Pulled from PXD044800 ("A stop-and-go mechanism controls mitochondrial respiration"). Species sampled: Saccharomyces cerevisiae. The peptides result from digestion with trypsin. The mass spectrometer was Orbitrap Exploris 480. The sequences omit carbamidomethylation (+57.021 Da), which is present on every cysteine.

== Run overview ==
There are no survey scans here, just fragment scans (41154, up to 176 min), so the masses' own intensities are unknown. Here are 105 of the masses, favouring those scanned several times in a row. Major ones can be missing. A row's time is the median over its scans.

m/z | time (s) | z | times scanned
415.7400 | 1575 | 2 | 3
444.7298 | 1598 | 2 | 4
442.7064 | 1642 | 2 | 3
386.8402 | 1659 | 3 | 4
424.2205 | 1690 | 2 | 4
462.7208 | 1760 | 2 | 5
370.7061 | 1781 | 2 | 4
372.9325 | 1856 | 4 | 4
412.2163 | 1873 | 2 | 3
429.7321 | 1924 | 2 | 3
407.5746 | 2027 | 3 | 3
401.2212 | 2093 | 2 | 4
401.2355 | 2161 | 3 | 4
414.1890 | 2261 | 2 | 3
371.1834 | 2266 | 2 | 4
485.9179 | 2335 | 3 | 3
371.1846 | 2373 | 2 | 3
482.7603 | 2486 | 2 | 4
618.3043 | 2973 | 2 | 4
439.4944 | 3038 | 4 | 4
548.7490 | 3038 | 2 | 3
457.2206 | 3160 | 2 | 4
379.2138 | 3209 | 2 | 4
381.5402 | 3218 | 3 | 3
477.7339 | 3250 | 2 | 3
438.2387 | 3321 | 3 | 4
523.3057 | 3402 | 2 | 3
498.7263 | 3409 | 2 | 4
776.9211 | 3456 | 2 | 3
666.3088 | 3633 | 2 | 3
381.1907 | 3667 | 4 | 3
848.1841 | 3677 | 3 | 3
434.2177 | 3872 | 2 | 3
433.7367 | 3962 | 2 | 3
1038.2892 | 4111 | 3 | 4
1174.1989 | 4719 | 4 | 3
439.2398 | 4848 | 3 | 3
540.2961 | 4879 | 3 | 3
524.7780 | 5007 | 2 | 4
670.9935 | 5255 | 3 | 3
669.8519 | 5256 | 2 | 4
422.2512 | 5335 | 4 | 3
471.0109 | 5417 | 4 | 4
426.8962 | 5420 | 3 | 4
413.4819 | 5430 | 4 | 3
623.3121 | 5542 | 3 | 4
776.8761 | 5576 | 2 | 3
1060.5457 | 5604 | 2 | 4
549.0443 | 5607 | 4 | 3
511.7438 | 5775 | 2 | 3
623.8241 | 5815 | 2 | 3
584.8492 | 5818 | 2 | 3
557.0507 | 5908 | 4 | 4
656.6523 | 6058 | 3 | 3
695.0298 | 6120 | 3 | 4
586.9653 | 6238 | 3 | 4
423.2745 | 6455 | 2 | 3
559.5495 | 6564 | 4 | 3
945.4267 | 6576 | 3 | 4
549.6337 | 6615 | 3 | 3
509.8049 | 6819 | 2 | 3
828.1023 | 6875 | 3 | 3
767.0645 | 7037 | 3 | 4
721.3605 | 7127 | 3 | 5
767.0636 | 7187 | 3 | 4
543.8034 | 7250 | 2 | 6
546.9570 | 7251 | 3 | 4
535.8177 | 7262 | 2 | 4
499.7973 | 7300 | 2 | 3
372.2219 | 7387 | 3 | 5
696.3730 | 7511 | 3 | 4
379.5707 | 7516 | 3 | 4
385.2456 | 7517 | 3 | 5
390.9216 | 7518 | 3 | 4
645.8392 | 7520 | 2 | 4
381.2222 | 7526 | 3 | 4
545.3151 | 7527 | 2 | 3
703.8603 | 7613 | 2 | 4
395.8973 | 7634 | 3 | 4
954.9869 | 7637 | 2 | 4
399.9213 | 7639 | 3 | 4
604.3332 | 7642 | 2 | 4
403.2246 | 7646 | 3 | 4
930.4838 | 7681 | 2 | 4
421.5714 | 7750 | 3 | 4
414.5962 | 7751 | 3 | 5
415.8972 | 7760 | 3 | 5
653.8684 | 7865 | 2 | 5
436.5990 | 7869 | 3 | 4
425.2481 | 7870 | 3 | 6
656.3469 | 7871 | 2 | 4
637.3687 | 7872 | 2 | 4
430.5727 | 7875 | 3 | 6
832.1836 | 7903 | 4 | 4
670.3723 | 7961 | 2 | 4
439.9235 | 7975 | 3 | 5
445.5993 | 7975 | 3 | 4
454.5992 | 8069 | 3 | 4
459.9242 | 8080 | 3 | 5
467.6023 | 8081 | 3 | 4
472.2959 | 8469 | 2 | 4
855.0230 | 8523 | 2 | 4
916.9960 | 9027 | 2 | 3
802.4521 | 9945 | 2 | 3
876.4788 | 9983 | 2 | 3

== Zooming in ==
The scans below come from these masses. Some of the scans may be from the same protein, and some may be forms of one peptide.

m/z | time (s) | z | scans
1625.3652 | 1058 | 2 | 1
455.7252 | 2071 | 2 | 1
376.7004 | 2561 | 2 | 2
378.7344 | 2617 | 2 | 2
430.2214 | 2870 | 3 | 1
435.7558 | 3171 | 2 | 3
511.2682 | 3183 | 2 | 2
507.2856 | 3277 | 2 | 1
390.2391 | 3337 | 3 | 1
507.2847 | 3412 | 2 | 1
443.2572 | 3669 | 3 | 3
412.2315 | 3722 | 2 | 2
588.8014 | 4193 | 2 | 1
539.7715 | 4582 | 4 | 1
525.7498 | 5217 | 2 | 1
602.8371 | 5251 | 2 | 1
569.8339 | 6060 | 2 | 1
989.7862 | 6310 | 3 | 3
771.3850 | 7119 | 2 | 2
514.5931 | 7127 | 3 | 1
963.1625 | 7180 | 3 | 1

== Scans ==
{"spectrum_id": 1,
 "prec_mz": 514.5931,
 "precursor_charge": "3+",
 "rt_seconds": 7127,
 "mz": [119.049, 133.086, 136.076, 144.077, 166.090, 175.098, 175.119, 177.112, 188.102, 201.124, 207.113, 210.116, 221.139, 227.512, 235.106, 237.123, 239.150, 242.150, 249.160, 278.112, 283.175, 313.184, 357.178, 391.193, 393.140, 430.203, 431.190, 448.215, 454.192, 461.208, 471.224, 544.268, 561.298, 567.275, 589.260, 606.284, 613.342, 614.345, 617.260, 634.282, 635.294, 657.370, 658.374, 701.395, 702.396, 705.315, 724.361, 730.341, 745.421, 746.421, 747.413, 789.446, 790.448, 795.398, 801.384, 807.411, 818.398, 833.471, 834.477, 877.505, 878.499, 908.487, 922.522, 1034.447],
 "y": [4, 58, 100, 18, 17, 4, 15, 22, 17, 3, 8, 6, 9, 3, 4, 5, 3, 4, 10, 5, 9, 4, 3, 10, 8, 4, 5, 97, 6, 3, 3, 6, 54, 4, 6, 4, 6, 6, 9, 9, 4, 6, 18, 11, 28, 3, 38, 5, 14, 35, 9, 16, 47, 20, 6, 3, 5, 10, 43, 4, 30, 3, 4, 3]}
Hits:
  YNDLGALAYLGSER (almost certain)
Fragment assignments: 136.076: Y immonium | 448.215: y4 | 561.298: y5 | 724.361: y6 | 795.398: y7 | 175.119: y1 | 391.193: y3 | 634.282: b6 | 617.260: b6-17 | 393.140: b3 | 207.113: internal AY-28 | 544.268: y5-17 | 801.384: b8-17 | 431.190: y4-17 | 818.398: b8 | 730.341: b7-17 | 278.112: b2 | 313.184: internal GALA | 242.150: internal LGA | 235.106: internal AY | 606.284: a6 | 430.203: y4-18 | 357.178: internal DLGA | 908.487: y8

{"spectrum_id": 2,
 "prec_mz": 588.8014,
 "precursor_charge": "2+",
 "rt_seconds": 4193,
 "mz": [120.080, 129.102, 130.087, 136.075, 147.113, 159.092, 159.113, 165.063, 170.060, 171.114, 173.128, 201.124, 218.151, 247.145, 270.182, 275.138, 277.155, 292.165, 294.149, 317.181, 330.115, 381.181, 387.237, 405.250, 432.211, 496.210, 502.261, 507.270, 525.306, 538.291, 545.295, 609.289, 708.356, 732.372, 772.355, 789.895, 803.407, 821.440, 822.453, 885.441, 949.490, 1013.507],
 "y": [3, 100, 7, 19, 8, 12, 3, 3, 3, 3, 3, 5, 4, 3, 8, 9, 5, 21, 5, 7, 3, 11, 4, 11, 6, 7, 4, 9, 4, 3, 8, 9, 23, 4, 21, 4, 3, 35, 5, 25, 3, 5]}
Hits:
  YKLYLDSM[+15.9949]K (almost certain)
Fragment assignments: 129.102: y1-18 | 821.440: y7-64 | 885.441: y7 | 708.356: y6-64 | 772.355: y6 | 292.165: b2 | 136.075: Y immonium | 405.250: b3 | 381.181: y3 | 507.270: y8(2+) | 275.138: b2-17 | 609.289: y5 | 545.295: y5-64 | 147.113: y1 | 496.210: y4 | 317.181: y3-64 | 130.087: y1-17 | 432.211: y4-64 | 294.149: y2 | 387.237: b3-18

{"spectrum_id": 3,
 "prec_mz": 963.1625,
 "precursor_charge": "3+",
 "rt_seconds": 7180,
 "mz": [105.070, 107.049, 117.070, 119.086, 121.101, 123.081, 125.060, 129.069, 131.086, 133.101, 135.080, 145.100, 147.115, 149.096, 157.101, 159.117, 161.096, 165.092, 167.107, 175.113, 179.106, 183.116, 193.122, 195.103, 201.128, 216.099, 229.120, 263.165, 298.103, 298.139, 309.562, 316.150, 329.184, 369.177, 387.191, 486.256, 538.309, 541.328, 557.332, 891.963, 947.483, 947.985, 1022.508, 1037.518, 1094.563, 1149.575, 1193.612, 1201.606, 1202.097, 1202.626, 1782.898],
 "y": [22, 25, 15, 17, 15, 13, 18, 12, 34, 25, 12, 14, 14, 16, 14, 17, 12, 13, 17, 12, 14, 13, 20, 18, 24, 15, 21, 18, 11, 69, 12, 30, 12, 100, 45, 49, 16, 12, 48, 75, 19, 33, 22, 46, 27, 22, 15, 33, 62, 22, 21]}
Hits:
  [+27.9949]-SLSAVSQLYQPENHLGLHQAEPAEIK (about even)
Fragment assignments: 369.177: b4-18 | 891.963: y16(2+) | 298.139: b3-18 | 1202.097: y21(2+) iso1 | 486.256: b5 | 557.332: y5 | 1037.518: y18(2+) | 387.191: b4 | 947.985: y17-17(2+) iso1 | 1201.606: y21(2+) | 316.150: b3 | 1022.508: y9 | 1202.626: b11 | 1149.575: y20-17(2+) | 229.120: b2 | 1782.898: y16 | 947.483: y17-17(2+) | 216.099: internal SQ | 147.115: y1 | 329.184: internal SQL

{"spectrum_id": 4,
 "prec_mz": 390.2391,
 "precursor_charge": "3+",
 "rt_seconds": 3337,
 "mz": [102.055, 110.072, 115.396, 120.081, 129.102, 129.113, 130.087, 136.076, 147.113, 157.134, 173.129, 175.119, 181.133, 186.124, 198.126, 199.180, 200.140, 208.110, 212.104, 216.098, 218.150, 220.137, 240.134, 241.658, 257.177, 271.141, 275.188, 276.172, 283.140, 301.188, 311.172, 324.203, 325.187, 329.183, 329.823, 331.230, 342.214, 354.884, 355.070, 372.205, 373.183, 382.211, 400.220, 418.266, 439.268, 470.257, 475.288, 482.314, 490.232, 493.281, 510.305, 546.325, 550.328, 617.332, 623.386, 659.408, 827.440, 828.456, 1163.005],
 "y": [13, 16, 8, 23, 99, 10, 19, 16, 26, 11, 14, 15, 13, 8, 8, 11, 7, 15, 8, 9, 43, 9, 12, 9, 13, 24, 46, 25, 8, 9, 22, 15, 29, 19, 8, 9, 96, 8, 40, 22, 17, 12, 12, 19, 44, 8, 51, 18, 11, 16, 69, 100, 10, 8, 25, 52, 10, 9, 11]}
Hits:
  KVNPAIAGSLAK (almost certain)
Fragment assignments: 546.325: y6 | 129.102: y1-18 | 342.214: b3 | 510.305: b5 | 659.408: y7 | 475.288: y5 | 439.268: b4 | 218.150: y2 | 325.187: b3-17 | 147.113: y1 | 623.386: b6 | 311.172: internal VNP | 418.266: y4 | 130.087: y1-17 | 329.183: internal IAGS | 493.281: b5-17 | 324.203: b3-18 | 382.211: internal VNPA | 331.230: y3 | 220.137: b4(2+) | 216.098: internal AGS | 283.140: internal NPA | 212.104: internal NP | 200.140: y2-18

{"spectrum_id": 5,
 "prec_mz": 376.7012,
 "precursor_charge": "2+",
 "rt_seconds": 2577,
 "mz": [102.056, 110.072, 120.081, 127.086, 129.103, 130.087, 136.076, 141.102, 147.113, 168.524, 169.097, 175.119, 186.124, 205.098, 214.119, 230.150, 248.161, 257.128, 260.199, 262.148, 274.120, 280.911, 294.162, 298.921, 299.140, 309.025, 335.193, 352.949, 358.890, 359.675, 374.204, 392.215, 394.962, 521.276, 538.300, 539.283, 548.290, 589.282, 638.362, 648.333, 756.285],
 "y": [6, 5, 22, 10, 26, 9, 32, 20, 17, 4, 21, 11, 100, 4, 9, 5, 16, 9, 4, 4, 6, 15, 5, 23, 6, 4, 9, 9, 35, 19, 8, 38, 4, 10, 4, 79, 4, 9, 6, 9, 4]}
Hits:
  NVFGSTK (almost certain)
Fragment assignments: 186.124: a2 | 539.283: y5 | 392.215: y4 | 129.103: y1-18 | 120.081: F immonium | 147.113: y1 | 248.161: y2 | 521.276: y5-18 | 214.119: b2 | 335.193: y3 | 130.087: y1-17 | 374.204: y4-18 | 230.150: y2-18 | 205.098: internal FG

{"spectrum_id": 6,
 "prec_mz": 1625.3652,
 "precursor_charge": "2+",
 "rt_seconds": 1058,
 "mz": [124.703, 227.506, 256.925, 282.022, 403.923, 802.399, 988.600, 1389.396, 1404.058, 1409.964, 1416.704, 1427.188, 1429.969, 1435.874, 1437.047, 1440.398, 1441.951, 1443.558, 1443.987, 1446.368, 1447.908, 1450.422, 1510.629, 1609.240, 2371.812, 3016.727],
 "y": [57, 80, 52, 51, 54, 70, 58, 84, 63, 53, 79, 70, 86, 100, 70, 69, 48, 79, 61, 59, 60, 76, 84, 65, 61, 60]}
Hits: none found

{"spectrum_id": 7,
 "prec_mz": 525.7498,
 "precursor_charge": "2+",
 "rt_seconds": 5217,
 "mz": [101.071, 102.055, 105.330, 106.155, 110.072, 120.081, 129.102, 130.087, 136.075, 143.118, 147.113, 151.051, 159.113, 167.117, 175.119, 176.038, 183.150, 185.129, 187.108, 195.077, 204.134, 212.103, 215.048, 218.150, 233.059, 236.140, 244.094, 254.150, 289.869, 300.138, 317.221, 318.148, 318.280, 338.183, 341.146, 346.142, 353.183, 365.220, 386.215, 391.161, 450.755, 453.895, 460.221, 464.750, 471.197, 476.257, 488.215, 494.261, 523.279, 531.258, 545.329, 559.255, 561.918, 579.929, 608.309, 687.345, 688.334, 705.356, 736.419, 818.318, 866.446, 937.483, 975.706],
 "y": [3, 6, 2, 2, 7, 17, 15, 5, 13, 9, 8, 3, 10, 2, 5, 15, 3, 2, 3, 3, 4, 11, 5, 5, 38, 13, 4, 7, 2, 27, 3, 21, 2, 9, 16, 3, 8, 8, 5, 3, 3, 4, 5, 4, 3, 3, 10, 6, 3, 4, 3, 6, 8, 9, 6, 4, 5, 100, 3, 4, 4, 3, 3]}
Hits:
  [+27.9949]-M[+15.9949]GIPNEFAK (highly likely)
Fragment assignments: 705.356: y6 | 233.059: b2 | 318.148: a3 | 120.081: F immonium | 341.146: internal PNE | 176.038: b1 | 129.102: y1-18 | 212.103: internal PN | 488.215: internal PNEF | 147.113: y1 | 365.220: y3 | 353.183: y6(2+) | 608.309: y5 | 102.055: E immonium | 494.261: y4 | 559.255: internal PNEFA | 688.334: y6-17 | 130.087: y1-17 | 215.048: b2-18 | 218.150: y2 | 687.345: y6-18 | 244.094: internal NE | 391.161: internal NEF | 346.142: b3 | 476.257: y4-18

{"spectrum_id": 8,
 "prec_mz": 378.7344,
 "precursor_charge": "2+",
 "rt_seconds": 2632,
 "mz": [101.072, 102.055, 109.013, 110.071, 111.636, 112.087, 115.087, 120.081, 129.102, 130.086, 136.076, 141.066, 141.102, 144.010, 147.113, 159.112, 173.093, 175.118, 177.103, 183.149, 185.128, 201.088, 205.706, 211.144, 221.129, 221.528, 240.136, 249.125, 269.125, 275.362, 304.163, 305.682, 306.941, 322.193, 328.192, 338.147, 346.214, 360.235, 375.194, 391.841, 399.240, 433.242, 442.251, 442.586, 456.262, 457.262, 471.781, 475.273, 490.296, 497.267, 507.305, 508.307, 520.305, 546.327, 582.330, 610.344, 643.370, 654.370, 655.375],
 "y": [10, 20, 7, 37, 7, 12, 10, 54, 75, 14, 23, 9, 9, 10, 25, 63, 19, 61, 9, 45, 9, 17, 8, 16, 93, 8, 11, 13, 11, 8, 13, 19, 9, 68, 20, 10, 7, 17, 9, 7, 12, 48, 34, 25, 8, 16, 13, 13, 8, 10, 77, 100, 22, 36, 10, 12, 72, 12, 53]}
Hits:
  LPLSAQK (highly likely)
Fragment assignments: 129.102: y1-18 | 643.370: y6 | 322.193: y6(2+) | 433.242: y4 | 183.149: a2 | 546.327: y5 | 147.113: y1 | 211.144: b2 | 130.086: y1-17 | 610.344: b6 | 101.072: Q immonium | 346.214: y3

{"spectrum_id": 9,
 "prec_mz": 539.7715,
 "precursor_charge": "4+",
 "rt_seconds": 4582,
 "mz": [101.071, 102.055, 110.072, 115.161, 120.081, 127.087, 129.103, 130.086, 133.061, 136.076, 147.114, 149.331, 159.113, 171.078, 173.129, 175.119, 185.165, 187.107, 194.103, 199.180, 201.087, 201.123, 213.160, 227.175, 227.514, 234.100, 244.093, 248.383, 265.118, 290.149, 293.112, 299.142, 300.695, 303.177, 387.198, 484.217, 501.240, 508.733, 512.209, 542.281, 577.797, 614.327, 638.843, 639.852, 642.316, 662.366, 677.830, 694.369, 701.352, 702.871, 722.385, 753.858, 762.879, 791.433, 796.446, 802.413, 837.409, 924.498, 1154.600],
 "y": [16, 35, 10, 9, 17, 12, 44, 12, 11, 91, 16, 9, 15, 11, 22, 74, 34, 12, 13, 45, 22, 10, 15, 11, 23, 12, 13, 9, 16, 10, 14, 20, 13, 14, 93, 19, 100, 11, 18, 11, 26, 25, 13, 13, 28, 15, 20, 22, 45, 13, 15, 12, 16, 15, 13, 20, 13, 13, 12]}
Hits:
  KKGNVTYYEAEATSINPDR (almost certain)
Fragment assignments: 501.240: y4 | 387.198: y3 | 136.076: Y immonium | 175.119: y1 | 701.352: y6 | 129.103: b2(2+) | 102.055: E immonium | 642.316: b11(2+) | 577.797: b10(2+) | 614.327: y5 | 173.129: internal VT-28 | 201.087: internal EA | 677.830: b12(2+) | 802.413: y7 | 484.217: y4-17 | 762.879: b14-18(2+) | 265.118: internal TY | 791.433: b7 | 293.112: internal YE | 194.103: y3(2+) | 1154.600: b10 | 542.281: b9(2+) | 201.123: internal VT | 290.149: y2

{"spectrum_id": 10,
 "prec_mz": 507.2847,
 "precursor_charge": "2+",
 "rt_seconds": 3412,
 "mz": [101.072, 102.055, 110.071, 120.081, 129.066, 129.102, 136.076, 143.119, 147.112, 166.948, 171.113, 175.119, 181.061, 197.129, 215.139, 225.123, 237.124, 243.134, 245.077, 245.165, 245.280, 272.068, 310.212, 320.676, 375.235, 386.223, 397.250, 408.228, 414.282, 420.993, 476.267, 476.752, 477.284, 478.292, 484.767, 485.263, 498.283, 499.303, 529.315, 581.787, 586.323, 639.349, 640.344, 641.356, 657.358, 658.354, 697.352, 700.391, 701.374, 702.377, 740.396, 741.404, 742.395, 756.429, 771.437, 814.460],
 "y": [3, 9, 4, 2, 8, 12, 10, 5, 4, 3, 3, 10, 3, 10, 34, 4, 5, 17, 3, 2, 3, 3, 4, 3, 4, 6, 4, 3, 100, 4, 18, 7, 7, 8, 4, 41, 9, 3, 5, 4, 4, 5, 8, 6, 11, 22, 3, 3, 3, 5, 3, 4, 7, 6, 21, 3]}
Hits:
  ELIEDPR[+14.0157]K (highly likely)
Fragment assignments: 414.282: y3 | 485.263: b4 | 215.139: a2 | 658.354: y5 | 771.437: y6 | 243.134: b2 | 129.102: y1-18 | 102.055: a1 | 498.283: p-18(2+) | 640.344: y5-18 | 386.223: y6(2+) | 529.315: y4 | 225.123: b2-18 | 147.112: y1 | 397.250: y3-17 | 320.676: y5-18(2+) | 697.352: b6 | 245.077: internal ED

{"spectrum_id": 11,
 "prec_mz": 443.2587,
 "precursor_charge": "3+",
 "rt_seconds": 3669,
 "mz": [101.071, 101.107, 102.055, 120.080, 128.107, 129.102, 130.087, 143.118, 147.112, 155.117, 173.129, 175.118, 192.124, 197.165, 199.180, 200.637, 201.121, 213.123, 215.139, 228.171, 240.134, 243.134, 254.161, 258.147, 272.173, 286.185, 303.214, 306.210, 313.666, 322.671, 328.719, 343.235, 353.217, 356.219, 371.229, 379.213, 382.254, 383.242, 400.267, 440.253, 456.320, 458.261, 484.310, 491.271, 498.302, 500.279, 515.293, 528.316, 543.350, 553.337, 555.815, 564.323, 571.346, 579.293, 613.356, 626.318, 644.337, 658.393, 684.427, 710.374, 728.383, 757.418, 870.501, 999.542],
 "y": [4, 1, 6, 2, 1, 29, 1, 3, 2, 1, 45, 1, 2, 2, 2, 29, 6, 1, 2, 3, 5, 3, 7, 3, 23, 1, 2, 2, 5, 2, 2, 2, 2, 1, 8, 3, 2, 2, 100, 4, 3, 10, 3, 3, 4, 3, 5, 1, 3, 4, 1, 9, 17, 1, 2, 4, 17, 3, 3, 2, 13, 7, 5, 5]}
Hits:
  TVKELIEDPRK (almost certain)
Fragment assignments: 400.267: y3 | 173.129: a2 | 129.102: y1-18 | 200.637: y3(2+) | 571.346: b5 | 644.337: y5 | 458.261: b4 | 564.323: y9(2+) | 371.229: internal KEL | 254.161: internal PR | 757.418: y6 | 201.121: b2 | 102.055: E immonium | 999.542: y8 | 515.293: y4 | 870.501: y7 | 313.666: y5-18(2+) | 553.337: b5-18 | 440.253: b4-18 | 626.318: y5-18 | 484.310: internal KELI | 491.271: y8-18(2+) | 543.350: a5 | 500.279: y8(2+) | 684.427: b6 | 243.134: internal EL | 228.171: internal VK | 379.213: y6(2+) | 258.147: y4(2+) | 147.112: y1 | 353.217: internal KEL-18 | 192.124: y3-17(2+) | 215.139: internal EL-28 | 383.242: y3-17 | 382.254: y3-18 | 303.214: y2 | 322.671: y5(2+) | 555.815: y9-17(2+) | 130.087: y1-17 | 101.107: K immonium | 286.185: y2-17 | 356.219: internal ELI

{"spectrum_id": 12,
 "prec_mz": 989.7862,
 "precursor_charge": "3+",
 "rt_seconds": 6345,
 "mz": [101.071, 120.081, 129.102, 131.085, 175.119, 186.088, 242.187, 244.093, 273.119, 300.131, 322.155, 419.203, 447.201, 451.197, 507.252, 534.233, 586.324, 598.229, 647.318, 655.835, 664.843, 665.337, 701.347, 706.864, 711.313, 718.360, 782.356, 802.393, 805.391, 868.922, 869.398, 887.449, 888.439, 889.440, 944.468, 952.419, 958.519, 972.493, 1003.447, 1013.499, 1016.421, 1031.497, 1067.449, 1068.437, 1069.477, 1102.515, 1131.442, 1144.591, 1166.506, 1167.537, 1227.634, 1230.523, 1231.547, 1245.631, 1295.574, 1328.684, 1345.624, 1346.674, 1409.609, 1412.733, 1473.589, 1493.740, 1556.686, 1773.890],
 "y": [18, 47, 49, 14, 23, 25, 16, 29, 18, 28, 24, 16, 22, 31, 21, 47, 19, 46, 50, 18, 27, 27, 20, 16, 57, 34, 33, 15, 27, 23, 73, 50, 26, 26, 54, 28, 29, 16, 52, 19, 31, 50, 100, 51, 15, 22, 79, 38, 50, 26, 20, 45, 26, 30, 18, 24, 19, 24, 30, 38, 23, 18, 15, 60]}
Hits:
  WELNDM[+15.9949]NPQEVYQFN[+0.9840]MYIAGFRGK (less likely)
  WELN[+0.9840]DM[+15.9949]NPQEVYQFNMYIAGFRGK (less likely)
  WELNDM[+15.9949]N[+0.9840]PQEVYQFNMYIAGFRGK (less likely)
  KGDKVISLDLNNNEEDDEEFEDAAEK with an M+1 precursor (less likely)
Fragment assignments (best match): 129.102: y1-18 | 120.081: F immonium | 1016.421: b8 | 952.419: b8-64 | 101.071: Q immonium

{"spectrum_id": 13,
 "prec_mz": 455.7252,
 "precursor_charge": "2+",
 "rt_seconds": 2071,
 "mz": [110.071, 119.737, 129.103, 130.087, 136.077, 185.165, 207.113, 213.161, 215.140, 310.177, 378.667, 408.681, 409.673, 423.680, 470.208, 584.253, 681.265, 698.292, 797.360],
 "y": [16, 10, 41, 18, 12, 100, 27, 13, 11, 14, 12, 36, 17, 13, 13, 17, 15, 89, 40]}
Hits:
  LVNNCYK (almost certain)
Fragment assignments: 185.165: a2 | 698.292: y5 | 129.103: y1-18 | 797.360: y6 | 130.087: y1-17 | 584.253: y4 | 681.265: y5-17 | 310.177: y2 | 213.161: b2 | 470.208: y3 | 136.077: Y immonium

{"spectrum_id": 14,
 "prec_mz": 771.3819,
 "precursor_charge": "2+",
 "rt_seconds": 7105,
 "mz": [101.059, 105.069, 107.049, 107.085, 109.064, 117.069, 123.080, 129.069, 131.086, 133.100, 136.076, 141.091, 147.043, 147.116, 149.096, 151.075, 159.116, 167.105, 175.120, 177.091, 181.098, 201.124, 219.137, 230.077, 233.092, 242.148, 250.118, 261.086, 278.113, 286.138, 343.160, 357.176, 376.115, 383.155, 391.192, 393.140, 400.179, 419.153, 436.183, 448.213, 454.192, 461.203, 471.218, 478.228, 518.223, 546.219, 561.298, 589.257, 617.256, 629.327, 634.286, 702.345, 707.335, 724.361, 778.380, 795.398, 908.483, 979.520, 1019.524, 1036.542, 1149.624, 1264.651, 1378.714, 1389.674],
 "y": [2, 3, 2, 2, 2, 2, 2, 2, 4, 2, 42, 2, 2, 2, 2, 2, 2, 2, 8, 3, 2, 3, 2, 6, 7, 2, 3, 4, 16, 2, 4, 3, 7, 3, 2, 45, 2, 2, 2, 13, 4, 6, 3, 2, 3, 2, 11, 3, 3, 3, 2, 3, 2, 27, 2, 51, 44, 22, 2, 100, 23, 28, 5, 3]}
The same neutral mass as scan 1, at another charge and at about the same time. The peaks in common include that scan's b6, y1, y3, y4, y5, y6, y7 and y8.
Hits:
  YNDLGALAYLGSER (almost certain)
Fragment assignments: 1036.542: y10 | 795.398: y7 | 393.140: b3 | 908.483: y8 | 136.076: Y immonium | 1264.651: y12 | 724.361: y6 | 1149.624: y11 | 979.520: y9 | 278.113: b2 | 448.213: y4 | 561.298: y5 | 175.120: y1 | 376.115: b3-17 | 230.077: internal ND | 261.086: b2-17 | 343.160: internal NDL | 617.256: b6-17 | 250.118: a2 | 357.176: internal DLGA | 634.286: b6 | 400.179: internal NDLG | 391.192: y3 | 286.138: internal DLG | 242.148: internal LGA | 707.335: y6-17 | 546.219: b5-17

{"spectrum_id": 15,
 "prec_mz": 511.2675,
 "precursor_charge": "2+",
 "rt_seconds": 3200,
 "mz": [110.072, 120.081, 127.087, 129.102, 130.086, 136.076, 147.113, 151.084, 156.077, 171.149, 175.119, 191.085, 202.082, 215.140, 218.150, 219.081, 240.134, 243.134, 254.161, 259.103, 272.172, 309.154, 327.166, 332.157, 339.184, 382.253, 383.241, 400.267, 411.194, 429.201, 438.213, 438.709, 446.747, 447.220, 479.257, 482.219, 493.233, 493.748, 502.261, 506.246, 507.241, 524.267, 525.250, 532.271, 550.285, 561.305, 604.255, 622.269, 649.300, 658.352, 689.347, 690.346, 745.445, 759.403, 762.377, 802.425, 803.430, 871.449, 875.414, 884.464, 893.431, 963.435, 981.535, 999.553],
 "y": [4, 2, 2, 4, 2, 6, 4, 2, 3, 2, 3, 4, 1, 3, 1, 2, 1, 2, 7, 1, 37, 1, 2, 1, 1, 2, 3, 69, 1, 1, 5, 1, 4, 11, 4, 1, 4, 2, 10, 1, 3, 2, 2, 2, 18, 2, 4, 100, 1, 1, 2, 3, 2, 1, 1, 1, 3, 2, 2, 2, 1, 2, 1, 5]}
Hits:
  ELIEDPRK with a sodium ion in place of a proton (+21.982 Da) (unlocalised) (highly likely)
Fragment assignments: 622.269: b5 | 400.267: y3 | 502.261: p-18(2+) | 254.161: internal PR | 438.213: b7(2+) | 129.102: y1-18 | 446.747: y7(2+) | 604.255: b5-18 | 147.113: y1 | 383.241: y3-17 | 507.241: b4 | 215.140: a2 | 130.086: y1-17 | 382.253: y3-18 | 875.414: b7 | 243.134: b2 | 762.377: y6-17

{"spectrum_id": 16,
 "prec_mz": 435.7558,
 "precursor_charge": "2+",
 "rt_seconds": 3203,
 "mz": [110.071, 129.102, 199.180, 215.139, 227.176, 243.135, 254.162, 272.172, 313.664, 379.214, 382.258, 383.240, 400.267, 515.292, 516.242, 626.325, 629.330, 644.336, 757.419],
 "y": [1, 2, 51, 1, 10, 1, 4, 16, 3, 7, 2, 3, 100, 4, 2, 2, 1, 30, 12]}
Relative to scan 11, this peptide measures about 457.26 Da lighter. The peaks in common include scan 11's y3, y4, y5, y6 and y6(2+). Moved by the same mass: that scan's b6 to 227.176 (b2 here).
Hits:
  LIEDPRK (almost certain)
Fragment assignments: 400.267: y3 | 199.180: a2 | 644.336: y5 | 757.419: y6 | 227.176: b2 | 379.214: y6(2+) | 254.162: internal PR | 515.292: y4 | 313.664: y5-18(2+) | 383.240: y3-17 | 626.325: y5-18 | 382.258: y3-18 | 129.102: y1-18 | 215.139: internal IE-28 | 243.135: internal IE

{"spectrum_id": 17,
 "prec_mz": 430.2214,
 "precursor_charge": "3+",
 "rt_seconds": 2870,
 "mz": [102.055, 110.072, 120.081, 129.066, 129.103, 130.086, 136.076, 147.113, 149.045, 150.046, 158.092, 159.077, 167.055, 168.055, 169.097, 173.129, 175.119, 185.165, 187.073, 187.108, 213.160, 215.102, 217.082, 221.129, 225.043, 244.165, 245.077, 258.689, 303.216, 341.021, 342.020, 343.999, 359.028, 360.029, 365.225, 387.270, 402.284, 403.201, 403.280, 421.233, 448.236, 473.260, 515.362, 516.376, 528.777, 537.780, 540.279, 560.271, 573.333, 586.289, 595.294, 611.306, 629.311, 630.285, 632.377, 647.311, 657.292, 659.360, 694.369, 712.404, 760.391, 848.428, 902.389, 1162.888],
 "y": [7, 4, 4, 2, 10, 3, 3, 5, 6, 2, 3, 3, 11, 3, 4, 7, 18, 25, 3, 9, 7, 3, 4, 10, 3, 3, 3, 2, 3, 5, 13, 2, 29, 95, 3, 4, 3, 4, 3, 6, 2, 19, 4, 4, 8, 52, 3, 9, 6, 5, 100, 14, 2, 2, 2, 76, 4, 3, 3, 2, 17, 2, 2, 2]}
Hits:
  VDESERGEVLR (almost certain)
Fragment assignments: 595.294: y10(2+) | 537.780: y9(2+) | 473.260: y8(2+) | 175.119: y1 | 187.108: a2 | 528.777: y9-18(2+) | 102.055: E immonium | 573.333: y5 | 421.233: y7-17(2+) | 586.289: y10-18(2+) | 387.270: y3 | 215.102: b2 | 158.092: y1-17 | 365.225: y6(2+) | 902.389: b8 | 712.404: y6-17

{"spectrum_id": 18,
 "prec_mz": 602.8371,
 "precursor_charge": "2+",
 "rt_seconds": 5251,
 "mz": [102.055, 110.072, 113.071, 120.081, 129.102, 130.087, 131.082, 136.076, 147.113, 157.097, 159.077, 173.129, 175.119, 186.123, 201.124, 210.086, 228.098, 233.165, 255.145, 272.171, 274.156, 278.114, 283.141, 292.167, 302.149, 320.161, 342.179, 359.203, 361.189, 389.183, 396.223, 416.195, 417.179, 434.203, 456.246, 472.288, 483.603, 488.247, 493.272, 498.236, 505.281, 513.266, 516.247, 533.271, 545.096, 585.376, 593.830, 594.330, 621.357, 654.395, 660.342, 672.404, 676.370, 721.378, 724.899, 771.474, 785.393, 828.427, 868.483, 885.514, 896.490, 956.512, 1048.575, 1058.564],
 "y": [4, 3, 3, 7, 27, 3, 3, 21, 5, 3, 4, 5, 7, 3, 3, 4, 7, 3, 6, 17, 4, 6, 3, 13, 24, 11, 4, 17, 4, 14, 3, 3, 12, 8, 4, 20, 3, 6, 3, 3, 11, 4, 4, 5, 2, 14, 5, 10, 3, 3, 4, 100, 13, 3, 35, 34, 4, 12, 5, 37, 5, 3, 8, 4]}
Hits:
  [+27.9949]-KYNVSIISPR (more likely than not)
  K[+27.9949]YNVSIISPR (less likely)
Localization is not certain.
Fragment assignments (best match): 672.404: y6 | 885.514: y8 | 771.474: y7 | 129.102: a1 | 302.149: b2-18 | 136.076: Y immonium | 472.288: y4 | 359.203: y3 | 272.171: y2 | 585.376: y5 | 292.167: a2 | 417.179: b3-17 | 320.161: b2 | 594.330: p-17(2+) | 1048.575: y9 | 434.203: b3 | 175.119: y1 | 278.114: internal YN | 255.145: y2-17 | 593.830: p-18(2+) | 173.129: internal SI-28 | 533.271: b4 | 868.483: y8-17 | 342.179: y3-17 | 516.247: b4-17 | 201.124: internal SI | 654.395: y6-18 | 416.195: b3-18 | 157.097: b1

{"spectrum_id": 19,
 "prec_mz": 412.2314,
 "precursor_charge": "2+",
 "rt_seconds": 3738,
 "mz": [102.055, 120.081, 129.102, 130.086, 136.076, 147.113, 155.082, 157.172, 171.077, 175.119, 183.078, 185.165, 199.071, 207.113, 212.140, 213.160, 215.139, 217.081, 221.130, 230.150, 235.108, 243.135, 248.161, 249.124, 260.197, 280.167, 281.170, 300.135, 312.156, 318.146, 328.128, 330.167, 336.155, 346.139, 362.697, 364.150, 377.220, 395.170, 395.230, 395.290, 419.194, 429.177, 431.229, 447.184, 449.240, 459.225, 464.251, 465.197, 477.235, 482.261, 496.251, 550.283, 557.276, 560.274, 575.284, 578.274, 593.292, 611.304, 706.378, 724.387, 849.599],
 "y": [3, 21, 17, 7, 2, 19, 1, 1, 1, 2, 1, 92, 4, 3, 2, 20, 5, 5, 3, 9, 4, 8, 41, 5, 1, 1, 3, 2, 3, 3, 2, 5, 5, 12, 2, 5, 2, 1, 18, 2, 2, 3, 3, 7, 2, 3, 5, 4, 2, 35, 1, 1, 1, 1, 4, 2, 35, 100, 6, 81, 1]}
Hits:
  VLESFTK (almost certain)
Fragment assignments: 611.304: y5 | 185.165: a2 | 724.387: y6 | 248.161: y2 | 482.261: y4 | 593.292: y5-18 | 120.081: F immonium | 213.160: b2 | 147.113: y1 | 395.230: y3 | 129.102: y1-18 | 346.139: internal ESF-18 | 230.150: y2-18 | 243.135: internal LE | 130.086: y1-17 | 706.378: y6-18 | 336.155: internal SFT | 330.167: internal LES | 215.139: internal LE-28 | 217.081: internal ES | 464.251: y4-18 | 364.150: internal ESF | 249.124: internal FT | 199.071: internal ES-18 | 465.197: internal ESFT | 235.108: internal SF | 318.146: internal SFT-18 | 221.130: internal FT-28 | 312.156: internal LES-18 | 102.055: E immonium | 207.113: internal SF-28 | 477.235: internal LESF | 377.220: y3-18 | 362.697: y6(2+)

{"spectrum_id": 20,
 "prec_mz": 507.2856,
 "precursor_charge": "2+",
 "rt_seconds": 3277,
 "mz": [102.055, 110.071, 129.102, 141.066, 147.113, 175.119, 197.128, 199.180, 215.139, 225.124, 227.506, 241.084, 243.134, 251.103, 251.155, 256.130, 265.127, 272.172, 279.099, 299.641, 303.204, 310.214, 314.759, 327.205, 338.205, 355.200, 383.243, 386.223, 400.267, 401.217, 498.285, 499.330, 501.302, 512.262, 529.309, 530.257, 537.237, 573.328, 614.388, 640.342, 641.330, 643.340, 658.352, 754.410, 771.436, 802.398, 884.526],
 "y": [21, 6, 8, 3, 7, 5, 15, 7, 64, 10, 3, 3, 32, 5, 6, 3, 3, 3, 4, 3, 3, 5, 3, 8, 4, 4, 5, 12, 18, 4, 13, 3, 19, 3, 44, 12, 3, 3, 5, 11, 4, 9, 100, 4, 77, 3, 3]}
Hits: no peptide assigned

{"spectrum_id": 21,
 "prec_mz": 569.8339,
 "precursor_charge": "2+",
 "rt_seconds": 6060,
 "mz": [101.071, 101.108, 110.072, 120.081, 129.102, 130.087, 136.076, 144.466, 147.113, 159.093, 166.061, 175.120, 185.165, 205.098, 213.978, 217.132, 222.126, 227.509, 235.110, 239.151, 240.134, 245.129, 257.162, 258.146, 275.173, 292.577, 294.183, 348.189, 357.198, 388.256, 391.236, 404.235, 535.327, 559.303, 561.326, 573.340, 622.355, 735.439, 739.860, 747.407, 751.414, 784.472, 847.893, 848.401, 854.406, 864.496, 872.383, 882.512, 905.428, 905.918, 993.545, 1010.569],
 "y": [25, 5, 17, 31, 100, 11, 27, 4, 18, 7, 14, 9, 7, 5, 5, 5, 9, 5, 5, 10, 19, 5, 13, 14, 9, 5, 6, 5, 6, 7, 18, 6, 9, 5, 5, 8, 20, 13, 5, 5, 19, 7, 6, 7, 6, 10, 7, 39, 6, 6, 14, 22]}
Hits:
  KQFLSFLQK (almost certain)
Fragment assignments: 129.102: y1-18 | 882.512: y7 | 120.081: F immonium | 101.071: Q immonium | 1010.569: y8 | 622.355: y5 | 240.134: b2-17 | 751.414: b6 | 147.113: y1 | 993.545: y8-17 | 258.146: y2-17 | 735.439: y6 | 257.162: b2 | 130.087: y1-17 | 239.151: b2-18 | 864.496: b7 | 275.173: y2 | 535.327: y4 | 388.256: y3 | 404.235: b3 | 235.110: internal SF | 101.108: a1 | 561.326: p-17(2+)

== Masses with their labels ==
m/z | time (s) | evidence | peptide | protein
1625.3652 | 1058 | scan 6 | unlabelled | -
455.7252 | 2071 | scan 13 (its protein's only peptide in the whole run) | LVNNCYK | TIM10 (rests on one peptide)
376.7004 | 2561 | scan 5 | NVFGSTK | MSS51
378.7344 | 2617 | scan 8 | LPLSAQK | MGR3
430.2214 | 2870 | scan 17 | VDESERGEVLR | MGR3
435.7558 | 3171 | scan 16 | LIEDPRK | KGD2
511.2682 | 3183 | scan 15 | ELIEDPRK plus a sodium ion in place of a proton (+21.982 Da), site not determined | KGD2
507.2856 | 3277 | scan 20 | unlabelled | -
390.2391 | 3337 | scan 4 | KVNPAIAGSLAK | MRPL33
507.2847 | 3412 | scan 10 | ELIEDPR[+14.0157]K | KGD2
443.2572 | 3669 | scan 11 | TVKELIEDPRK | KGD2
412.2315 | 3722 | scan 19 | VLESFTK | MRX9
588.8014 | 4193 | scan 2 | YKLYLDSM[+15.9949]K | MRX9
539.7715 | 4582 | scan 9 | KKGNVTYYEAEATSINPDR | NDI1
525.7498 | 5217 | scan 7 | [+27.9949]-M[+15.9949]GIPNEFAK | MRX9
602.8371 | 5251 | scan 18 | [+27.9949]-KYNVSIISPR (site uncertain) | NDI1
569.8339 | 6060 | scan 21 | KQFLSFLQK | MRX9
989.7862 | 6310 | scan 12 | WELNDM[+15.9949]NPQEVYQFN[+0.9840]MYIAGFRGK (only a guess) | MSS51, if the peptide is right
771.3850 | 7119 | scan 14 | YNDLGALAYLGSER | NDI1
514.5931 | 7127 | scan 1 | YNDLGALAYLGSER | NDI1
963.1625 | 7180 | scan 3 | [+27.9949]-SLSAVSQLYQPENHLGLHQAEPAEIK (only a guess) | NDI1, if the peptide is right

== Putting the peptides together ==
- Scans 1, 9, 14 and 18: 3 peptides of Rotenone-insensitive NADH-ubiquinone oxidoreductase, mitochondrial (NDI1, P32340). These scans cover residues 76-85, 118-136 and 441-454 of its 513 residues. Scan 3 may belong here too.
- Scans 2, 7, 19 and 21: 4 peptides of MIOREX complex component 9 (MRX9, Q07349). These scans cover residues 219-227, 241-249, 251-257 and 305-313 of its 420 residues.
- Scans 8 and 17: 2 peptides of Mitochondrial inner membrane i-AAA protease supercomplex subunit MGR3 (MGR3, Q04472). These scans cover residues 104-110 and 194-204 of its 501 residues.
- Scans 10, 11, 15 and 16: 3 peptides of Dihydrolipoyllysine-residue succinyltransferase component of 2-oxoglutarate dehydrogenase complex, mitochondrial (KGD2, P19262). These scans cover residues 449-459 of its 463 residues.